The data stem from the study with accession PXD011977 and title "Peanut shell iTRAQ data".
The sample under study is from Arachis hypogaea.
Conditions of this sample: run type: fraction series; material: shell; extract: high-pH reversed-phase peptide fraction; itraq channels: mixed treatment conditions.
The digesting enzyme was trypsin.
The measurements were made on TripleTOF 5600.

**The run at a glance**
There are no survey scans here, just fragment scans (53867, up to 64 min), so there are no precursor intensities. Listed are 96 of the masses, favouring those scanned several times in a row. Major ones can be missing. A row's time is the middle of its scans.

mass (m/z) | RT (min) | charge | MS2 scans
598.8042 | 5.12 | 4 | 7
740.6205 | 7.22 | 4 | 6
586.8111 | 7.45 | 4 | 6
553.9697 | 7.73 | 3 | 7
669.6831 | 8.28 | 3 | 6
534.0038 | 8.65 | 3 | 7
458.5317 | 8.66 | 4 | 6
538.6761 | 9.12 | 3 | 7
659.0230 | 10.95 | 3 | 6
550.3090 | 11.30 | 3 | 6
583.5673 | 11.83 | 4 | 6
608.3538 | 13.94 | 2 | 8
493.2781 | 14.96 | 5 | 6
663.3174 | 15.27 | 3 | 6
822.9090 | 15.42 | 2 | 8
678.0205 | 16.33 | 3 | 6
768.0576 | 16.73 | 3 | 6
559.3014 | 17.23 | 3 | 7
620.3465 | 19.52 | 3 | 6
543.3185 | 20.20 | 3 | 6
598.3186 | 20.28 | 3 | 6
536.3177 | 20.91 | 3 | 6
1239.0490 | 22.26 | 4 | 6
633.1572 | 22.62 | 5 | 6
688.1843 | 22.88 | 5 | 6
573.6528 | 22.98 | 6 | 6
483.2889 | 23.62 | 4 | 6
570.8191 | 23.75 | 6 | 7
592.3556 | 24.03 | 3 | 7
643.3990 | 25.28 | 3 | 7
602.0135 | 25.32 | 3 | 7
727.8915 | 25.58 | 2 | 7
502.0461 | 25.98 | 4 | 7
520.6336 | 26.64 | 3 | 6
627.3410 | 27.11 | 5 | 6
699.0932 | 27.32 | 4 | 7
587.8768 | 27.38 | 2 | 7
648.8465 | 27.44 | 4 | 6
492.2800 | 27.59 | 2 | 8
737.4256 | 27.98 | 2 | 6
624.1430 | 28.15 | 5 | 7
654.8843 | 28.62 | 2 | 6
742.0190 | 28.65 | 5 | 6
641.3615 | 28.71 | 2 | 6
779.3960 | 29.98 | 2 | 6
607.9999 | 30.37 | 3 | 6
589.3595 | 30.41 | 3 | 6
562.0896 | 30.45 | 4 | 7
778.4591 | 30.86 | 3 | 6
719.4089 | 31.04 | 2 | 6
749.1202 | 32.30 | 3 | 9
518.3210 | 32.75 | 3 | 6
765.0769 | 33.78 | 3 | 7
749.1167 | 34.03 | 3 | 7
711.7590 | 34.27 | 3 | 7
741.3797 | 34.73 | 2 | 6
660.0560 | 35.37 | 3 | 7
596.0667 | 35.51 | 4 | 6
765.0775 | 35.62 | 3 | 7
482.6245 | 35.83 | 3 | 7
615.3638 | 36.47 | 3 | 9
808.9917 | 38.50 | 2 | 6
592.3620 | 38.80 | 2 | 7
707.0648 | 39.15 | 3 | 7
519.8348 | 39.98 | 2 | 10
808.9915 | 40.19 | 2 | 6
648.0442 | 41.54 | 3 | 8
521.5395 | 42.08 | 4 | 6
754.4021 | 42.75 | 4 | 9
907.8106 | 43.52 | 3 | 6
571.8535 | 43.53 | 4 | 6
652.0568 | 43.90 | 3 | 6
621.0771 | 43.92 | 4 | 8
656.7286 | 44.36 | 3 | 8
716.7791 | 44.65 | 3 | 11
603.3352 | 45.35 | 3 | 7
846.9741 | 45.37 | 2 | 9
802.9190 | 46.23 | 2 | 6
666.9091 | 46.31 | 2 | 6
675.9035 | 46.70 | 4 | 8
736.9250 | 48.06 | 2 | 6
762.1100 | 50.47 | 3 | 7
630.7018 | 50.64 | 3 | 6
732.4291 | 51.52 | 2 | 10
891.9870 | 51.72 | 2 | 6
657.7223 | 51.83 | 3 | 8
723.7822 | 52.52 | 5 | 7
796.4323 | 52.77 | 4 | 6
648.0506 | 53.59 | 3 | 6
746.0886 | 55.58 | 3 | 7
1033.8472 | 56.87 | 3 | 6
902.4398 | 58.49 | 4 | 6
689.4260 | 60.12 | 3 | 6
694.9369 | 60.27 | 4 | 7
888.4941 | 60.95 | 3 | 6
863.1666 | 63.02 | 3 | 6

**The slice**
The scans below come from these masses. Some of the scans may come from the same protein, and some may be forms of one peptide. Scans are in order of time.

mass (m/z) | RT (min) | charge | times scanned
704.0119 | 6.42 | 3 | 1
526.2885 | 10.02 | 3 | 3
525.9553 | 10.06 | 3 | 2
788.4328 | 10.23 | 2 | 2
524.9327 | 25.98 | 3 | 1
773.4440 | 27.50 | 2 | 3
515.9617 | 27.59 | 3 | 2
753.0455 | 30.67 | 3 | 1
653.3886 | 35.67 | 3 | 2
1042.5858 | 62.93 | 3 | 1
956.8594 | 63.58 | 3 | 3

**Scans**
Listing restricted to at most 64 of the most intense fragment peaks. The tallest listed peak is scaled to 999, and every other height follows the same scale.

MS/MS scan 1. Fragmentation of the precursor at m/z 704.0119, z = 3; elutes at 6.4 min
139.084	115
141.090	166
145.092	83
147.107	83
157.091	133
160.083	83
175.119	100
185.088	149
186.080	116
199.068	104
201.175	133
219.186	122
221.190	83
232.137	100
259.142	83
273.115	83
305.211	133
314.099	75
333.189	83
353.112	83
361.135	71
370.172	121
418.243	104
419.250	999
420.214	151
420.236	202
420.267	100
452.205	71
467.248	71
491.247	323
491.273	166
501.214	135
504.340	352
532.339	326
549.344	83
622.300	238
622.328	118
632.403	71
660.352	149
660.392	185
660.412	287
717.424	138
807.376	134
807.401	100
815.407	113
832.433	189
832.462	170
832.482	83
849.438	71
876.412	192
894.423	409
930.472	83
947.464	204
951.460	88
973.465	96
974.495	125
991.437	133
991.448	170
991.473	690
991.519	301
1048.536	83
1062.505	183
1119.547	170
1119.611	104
Best candidate: [iTRAQ8plex]-NIQGDN[Deamidated]TAPSGQMASTGR (very high)
Protein: Ubiquitin-like domain-containing protein (Ahy_B06g079786, A0A444YG33)
Ion assignments: 419.250: b_1+; 991.473: y_10+; 894.423: y_9+; 504.340: a_2+; 532.339: b_2+; 622.300: y_6+; 947.464: b_6+; 876.412: y_9-H2O+; 832.433: b_5+; 660.392: b_3+; 1062.505: y_11+; 1119.547: b_8+; 420.214: y_4+; 717.424: b_4+; 501.214: internal-PSGQM; 807.376: y_8+; 305.211: whole tag; 370.172: internal-PSGQ; 815.407: b_5-NH3+; 175.119: y_1+; 232.137: y_2+; 973.465: y_10-H2O+; 1048.536: b_7+; 333.189: y_3+; 632.403: a_3+

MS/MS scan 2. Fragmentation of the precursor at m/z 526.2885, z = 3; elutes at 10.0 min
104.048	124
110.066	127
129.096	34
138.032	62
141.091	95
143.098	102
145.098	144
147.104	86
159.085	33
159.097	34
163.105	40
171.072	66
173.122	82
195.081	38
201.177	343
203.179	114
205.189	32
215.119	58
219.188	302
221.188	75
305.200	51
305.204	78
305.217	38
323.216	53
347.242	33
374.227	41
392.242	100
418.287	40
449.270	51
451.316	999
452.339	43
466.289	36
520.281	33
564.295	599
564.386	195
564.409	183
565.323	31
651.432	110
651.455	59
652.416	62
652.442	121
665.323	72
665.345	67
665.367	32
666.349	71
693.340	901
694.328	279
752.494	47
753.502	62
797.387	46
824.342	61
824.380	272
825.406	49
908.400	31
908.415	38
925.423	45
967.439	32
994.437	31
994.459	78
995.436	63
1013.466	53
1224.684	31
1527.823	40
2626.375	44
Best candidate: [iTRAQ8plex]-SGDEMTSLK[iTRAQ8plex] isolated at M+1 (very high)
Protein: Histidine kinase/HSP90-like ATPase domain-containing protein (Ahy_B01g052015, A0A445AND8)
Ion assignments: 451.316: y_1+; 693.340: b_4+; 564.295: b_3+; 824.380: b_5+; 564.409: y_2+; 651.432: y_3+; 392.242: b_1+; 666.349: a_4+ 13C; 665.345: a_4+; 995.436: b_7-H2O+ 13C; 753.502: y_4+ 13C; 449.270: b_2+; 752.494: y_4+; 925.423: b_6+; 305.217: whole tag; 520.281: prec-NH3+++; 994.437: b_7-H2O+

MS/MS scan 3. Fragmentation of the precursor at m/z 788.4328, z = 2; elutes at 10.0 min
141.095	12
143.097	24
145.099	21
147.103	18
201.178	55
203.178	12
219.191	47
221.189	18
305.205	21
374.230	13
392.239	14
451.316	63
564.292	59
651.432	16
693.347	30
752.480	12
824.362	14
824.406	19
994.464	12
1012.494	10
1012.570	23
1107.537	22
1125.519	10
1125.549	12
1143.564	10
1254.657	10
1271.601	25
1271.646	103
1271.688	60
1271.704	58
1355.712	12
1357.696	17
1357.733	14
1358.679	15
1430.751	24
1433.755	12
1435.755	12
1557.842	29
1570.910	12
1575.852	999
Best candidate: [iTRAQ8plex]-SGDEMTSLK[iTRAQ8plex] (high)
Protein: Histidine kinase/HSP90-like ATPase domain-containing protein (Ahy_B01g052015, A0A445AND8)
Ion assignments: 1575.852: prec+; 451.316: y_1+; 564.292: b_3+; 693.347: b_4+; 1012.570: y_6+; 1107.537: b_8-H2O+; 651.432: y_3+; 824.362: b_5+; 392.239: b_1+; 752.480: y_4+; 1125.549: b_8+; 994.464: b_7-H2O+

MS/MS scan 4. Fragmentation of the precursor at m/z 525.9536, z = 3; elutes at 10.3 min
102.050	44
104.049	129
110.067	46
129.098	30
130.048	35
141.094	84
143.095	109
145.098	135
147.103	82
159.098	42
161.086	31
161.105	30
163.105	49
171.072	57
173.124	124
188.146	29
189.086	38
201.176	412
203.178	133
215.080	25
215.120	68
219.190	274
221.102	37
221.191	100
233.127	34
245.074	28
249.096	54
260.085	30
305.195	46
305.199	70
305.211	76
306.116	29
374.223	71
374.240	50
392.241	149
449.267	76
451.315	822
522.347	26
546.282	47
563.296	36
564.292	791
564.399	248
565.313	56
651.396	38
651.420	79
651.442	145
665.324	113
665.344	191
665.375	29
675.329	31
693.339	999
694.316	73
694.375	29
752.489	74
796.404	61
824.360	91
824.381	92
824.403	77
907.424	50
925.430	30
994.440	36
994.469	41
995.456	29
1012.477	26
The same neutral mass as scan 3, in a different charge state and at about the same time. Recurring here: that scan's b_1+, b_3+, b_4+, b_5+, y_1+, y_3+ and y_4+.
Best candidate: [iTRAQ8plex]-SGDEMTSLK[iTRAQ8plex] (very high)
Protein: Histidine kinase/HSP90-like ATPase domain-containing protein (Ahy_B01g052015, A0A445AND8)
Ion assignments: 693.339: b_4+; 451.315: y_1+; 564.292: b_3+; 564.399: y_2+; 665.344: a_4+; 392.241: b_1+; 651.442: y_3+; 824.381: b_5+; 449.267: b_2+; 305.211: whole tag; 752.489: y_4+; 907.424: b_6-H2O+; 546.282: b_3-H2O+; 189.086: internal-TS; 994.440: b_7-H2O+; 675.329: b_4-H2O+; 925.430: b_6+

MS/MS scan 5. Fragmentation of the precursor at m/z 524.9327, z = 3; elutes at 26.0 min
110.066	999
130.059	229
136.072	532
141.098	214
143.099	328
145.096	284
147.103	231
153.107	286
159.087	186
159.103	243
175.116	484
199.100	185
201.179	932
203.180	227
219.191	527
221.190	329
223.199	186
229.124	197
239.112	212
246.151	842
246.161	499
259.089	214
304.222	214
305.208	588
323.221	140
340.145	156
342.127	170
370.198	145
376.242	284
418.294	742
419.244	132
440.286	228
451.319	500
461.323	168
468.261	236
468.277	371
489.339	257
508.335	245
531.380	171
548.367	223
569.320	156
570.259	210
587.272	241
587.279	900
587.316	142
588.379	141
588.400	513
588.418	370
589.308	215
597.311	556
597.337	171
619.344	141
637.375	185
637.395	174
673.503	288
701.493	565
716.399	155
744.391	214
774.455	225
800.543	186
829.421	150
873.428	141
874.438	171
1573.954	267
Best candidate: [iTRAQ8plex]-YEFELPEDAR (very high)
Protein: Clustered mitochondria protein homolog (Ahy_A08g040321, A0A445BZL8)
Ion assignments: 587.279: y_5+; 597.311: b_2+; 175.116: y_1+; 468.277: b_1+; 440.286: a_1+; 744.391: b_3+; 570.259: y_5-NH3+; 569.320: a_2+; 716.399: a_3+; 829.421: y_7+; 873.428: b_4+

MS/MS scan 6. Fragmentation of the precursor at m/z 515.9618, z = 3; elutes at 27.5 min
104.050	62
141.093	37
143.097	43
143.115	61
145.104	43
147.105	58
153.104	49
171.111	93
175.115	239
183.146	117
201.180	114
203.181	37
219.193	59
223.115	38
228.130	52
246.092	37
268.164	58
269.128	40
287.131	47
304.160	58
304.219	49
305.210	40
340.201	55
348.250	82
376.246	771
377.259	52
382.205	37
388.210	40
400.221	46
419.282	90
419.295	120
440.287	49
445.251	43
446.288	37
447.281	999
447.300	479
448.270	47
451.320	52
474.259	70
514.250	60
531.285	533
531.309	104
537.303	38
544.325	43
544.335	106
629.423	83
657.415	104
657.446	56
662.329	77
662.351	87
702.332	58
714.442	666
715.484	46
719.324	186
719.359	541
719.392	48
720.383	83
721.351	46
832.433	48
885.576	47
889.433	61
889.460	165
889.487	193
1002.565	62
Best candidate: [iTRAQ8plex]-AAPLGLGMGGLER (very high)
Protein: Ubiquitin-like domain-containing protein (Ahy_B06g079786, A0A444YG33)
Ion assignments: 447.281: b_2+; 376.246: b_1+; 714.442: b_5+; 719.359: y_7+; 531.285: y_5+; 175.115: y_1+; 889.460: y_9+; 419.295: a_2+; 544.335: b_3+; 657.415: b_4+; 171.111: internal-LG; 629.423: a_4+; 348.250: a_1+; 662.329: y_6+; 474.259: y_4+; 104.050: immonium M; 143.115: internal-LG-CO; 514.250: y_5-NH3+; 268.164: internal-PLG; 304.160: y_2+; 702.332: y_7-NH3+; 832.433: y_8+; 287.131: y_2-NH3+; 400.221: y_3-NH3+; 305.210: whole tag

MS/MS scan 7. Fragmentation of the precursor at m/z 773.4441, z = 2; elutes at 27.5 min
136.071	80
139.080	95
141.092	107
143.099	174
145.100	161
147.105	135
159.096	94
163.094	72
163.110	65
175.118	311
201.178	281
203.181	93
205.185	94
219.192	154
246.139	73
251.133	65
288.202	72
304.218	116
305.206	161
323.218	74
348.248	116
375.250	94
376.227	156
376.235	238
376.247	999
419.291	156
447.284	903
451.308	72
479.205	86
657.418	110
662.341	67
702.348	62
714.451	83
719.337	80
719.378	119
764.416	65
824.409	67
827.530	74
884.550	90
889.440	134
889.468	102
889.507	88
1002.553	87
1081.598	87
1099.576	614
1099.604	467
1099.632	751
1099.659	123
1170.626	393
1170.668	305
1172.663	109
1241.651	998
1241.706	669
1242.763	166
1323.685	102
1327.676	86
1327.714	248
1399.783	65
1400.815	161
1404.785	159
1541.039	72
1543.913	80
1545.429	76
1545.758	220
Same neutral mass as scan 6, at another charge and at about the same time. The peaks in common include that scan's b_1+, b_2+, b_4+, b_5+, y_1+, y_6+ and y_9+.
Best candidate: [iTRAQ8plex]-AAPLGLGMGGLER (very high)
Protein: Ubiquitin-like domain-containing protein (Ahy_B06g079786, A0A444YG33)
Ion assignments: 376.247: b_1+; 447.284: b_2+; 1099.604: y_11+; 1170.626: y_12+; 175.118: y_1+; 419.291: a_2+; 348.248: a_1+; 657.418: b_4+; 889.468: y_9+; 884.550: b_7+; 1002.553: y_10+; 1081.598: y_11-H2O+; 714.451: b_5+; 719.337: y_7+; 827.530: b_6+; 662.341: y_6+

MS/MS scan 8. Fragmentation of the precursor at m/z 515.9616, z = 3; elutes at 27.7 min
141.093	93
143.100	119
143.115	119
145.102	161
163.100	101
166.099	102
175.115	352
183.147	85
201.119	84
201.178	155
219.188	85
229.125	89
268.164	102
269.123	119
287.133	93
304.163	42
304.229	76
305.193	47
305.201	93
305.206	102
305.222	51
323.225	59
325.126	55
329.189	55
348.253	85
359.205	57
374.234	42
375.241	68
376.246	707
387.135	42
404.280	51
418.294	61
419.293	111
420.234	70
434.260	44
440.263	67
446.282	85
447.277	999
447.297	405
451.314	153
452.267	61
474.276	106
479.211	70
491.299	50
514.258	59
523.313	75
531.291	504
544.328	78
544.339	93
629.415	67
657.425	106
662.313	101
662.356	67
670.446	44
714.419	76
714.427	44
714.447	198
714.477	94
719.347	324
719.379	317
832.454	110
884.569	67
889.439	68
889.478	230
The same precursor as scan 6 and at about the same time. Recurring here: scan 6's b_1+, b_3+, b_4+, b_5+, y_2+, y_5+, y_7+ and y_9+.
Best candidate: [iTRAQ8plex]-AAPLGLGMGGLER (very high)
Protein: Ubiquitin-like domain-containing protein (Ahy_B06g079786, A0A444YG33)
Ion assignments: 376.246: b_1+; 531.291: y_5+; 719.347: y_7+; 714.447: b_5+; 419.293: a_2+; 657.425: b_4+; 474.276: y_4+; 268.164: internal-PLG; 287.133: y_2-NH3+; 544.339: b_3+; 229.125: y_4-NH3++; 348.253: a_1+; 889.439: y_9+; 514.258: y_5-NH3+; 304.163: y_2+

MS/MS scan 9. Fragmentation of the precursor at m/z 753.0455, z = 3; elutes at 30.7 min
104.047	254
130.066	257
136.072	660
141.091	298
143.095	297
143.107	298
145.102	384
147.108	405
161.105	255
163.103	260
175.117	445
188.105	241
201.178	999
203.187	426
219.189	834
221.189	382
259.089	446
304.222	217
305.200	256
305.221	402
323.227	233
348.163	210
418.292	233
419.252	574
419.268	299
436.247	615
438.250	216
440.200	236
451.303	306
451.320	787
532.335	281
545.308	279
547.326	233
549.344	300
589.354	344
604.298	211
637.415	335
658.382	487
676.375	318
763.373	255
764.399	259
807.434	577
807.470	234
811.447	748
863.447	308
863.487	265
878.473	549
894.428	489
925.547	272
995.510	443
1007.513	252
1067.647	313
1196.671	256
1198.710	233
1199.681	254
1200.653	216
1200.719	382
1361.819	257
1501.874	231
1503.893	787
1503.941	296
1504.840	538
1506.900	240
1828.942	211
Best candidate: [iTRAQ8plex]-NIGSMAQQQTMSMIQER (very high)
Protein: Uncharacterized protein (Ahy_B03g067578, A0A445A764)
Ion assignments: 807.434: b_5+; 419.252: b_1+; 878.473: b_6+; 894.428: y_7+; 658.382: b_4-H2O+; 175.117: y_1+; 589.354: b_3+; 532.335: b_2+; 545.308: y_4+; 763.373: y_6+

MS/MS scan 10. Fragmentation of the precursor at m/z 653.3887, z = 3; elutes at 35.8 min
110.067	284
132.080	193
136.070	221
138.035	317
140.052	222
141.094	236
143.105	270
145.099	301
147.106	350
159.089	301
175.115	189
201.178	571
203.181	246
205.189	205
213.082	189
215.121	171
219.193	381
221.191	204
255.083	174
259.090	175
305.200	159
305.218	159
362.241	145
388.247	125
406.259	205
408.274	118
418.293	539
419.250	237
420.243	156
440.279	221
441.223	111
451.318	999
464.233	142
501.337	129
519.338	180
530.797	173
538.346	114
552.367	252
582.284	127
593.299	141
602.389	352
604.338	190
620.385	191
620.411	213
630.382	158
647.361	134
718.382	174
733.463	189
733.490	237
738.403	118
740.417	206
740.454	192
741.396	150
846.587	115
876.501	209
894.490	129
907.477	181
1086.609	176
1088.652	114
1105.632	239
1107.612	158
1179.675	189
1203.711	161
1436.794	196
Best candidate: [iTRAQ8plex]-TLTIIDSGIGMTK[iTRAQ8plex] (very high)
Protein: a variant or close relative of Histidine kinase/HSP90-like ATPase domain-containing protein (Ahy_B01g052015, A0A445AND8)
Ion assignments: 451.318: y_1+; 602.389: b_3-H2O+; 552.367: y_2+; 1105.632: b_8+; 740.417: y_4+; 406.259: b_1+; 620.385: b_3+; 604.338: y_9-H2O++; 733.463: b_4+; 519.338: b_2+; 501.337: b_2-H2O+

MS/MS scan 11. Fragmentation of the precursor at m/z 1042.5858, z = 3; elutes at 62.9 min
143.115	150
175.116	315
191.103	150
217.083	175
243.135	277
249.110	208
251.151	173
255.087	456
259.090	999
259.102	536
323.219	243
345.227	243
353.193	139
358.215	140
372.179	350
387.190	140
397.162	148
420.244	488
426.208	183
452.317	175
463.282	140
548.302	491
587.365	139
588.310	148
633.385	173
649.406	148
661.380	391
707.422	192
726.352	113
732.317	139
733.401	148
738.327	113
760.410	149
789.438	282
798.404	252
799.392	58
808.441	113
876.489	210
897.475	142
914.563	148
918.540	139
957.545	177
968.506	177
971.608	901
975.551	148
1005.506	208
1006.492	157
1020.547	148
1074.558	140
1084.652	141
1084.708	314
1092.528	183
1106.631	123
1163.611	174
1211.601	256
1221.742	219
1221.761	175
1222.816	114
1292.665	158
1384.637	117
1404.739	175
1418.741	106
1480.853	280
Best candidate: [iTRAQ8plex]-DQIQSESAQLGLAMQHLGTLLLELGR (very high)
Protein: Ubiquitin-like domain-containing protein (Ahy_B06g079786, A0A444YG33)
Ion assignments: 548.302: b_2+; 420.244: b_1+; 661.380: b_3+; 175.116: y_1+; 789.438: b_4+; 1480.853: y_13+; 345.227: y_3+; 1221.742: y_11+; 876.489: b_5+; 1005.506: b_6+; 1092.528: b_7+; 1404.739: b_10+; 633.385: a_3+; 914.563: y_8+; 1084.652: y_10+; 1074.558: b_7-H2O+

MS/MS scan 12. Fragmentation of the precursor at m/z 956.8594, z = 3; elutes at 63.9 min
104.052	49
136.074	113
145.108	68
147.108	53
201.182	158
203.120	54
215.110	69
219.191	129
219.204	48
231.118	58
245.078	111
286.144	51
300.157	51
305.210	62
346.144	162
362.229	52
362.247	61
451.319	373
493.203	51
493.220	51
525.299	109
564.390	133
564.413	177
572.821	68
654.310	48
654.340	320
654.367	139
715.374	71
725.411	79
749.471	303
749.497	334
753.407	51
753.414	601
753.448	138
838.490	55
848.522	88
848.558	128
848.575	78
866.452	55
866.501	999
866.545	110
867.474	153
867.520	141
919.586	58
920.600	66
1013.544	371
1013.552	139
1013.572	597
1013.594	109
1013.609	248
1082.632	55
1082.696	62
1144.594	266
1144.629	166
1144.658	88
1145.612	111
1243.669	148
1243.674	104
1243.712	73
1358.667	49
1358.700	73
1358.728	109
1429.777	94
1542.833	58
Best candidate: [iTRAQ8plex]-GYEVLFMVDAIDEYAVGQLK[iTRAQ8plex] (very high)
Protein: Histidine kinase/HSP90-like ATPase domain-containing protein (Ahy_B01g052015, A0A445AND8)
Ion assignments: 866.501: b_5+; 451.319: y_1+; 654.340: b_3+; 749.471: y_4+; 1144.594: b_7+; 564.413: y_2+; 346.144: internal-MVD; 1243.669: b_8+; 1013.552: b_6+; 848.558: y_5+; 136.074: immonium Y; 525.299: b_2+; 725.411: a_4+; 1358.700: b_9+; 305.210: whole tag; 919.586: y_6+; 1542.833: b_11+; 1082.632: y_7+; 362.229: b_1+; 300.157: internal-DAI; 753.407: b_4+; 104.052: immonium M

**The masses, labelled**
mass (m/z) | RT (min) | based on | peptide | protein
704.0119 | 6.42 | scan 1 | [iTRAQ8plex]-NIQGDN[Deamidated]TAPSGQMASTGR | Ubiquitin-like domain-containing protein (A0A444YG33)
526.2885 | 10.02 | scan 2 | [iTRAQ8plex]-SGDEMTSLK[iTRAQ8plex] isolated at M+1 | Histidine kinase/HSP90-like ATPase domain-containing protein (A0A445AND8)
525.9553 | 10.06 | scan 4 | [iTRAQ8plex]-SGDEMTSLK[iTRAQ8plex] | Histidine kinase/HSP90-like ATPase domain-containing protein (A0A445AND8)
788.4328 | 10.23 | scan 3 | [iTRAQ8plex]-SGDEMTSLK[iTRAQ8plex] | Histidine kinase/HSP90-like ATPase domain-containing protein (A0A445AND8)
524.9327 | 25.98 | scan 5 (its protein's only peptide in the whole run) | [iTRAQ8plex]-YEFELPEDAR | Clustered mitochondria protein homolog (A0A445BZL8) (rests on one peptide)
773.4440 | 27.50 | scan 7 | [iTRAQ8plex]-AAPLGLGMGGLER | Ubiquitin-like domain-containing protein (A0A444YG33)
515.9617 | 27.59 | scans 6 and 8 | [iTRAQ8plex]-AAPLGLGMGGLER | Ubiquitin-like domain-containing protein (A0A444YG33)
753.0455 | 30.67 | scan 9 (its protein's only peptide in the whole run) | [iTRAQ8plex]-NIGSMAQQQTMSMIQER | Uncharacterized protein (A0A445A764) (rests on one peptide)
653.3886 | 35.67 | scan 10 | [iTRAQ8plex]-TLTIIDSGIGMTK[iTRAQ8plex] | a variant or close relative of Histidine kinase/HSP90-like ATPase domain-containing protein (A0A445AND8)
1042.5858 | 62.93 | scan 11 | [iTRAQ8plex]-DQIQSESAQLGLAMQHLGTLLLELGR | Ubiquitin-like domain-containing protein (A0A444YG33)
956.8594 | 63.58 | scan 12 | [iTRAQ8plex]-GYEVLFMVDAIDEYAVGQLK[iTRAQ8plex] | Histidine kinase/HSP90-like ATPase domain-containing protein (A0A445AND8)

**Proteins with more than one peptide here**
- Scans 1, 6, 7, 8 and 11: 3 peptides of Ubiquitin-like domain-containing protein (Ahy_B06g079786, A0A444YG33). These scans cover residues 512-537, 709-726 and 826-838 of its 1097 residues.
- Scans 2, 3, 4, 10 and 12: 3 peptides of Histidine kinase/HSP90-like ATPase domain-containing protein (Ahy_B01g052015, A0A445AND8) or of its close relatives.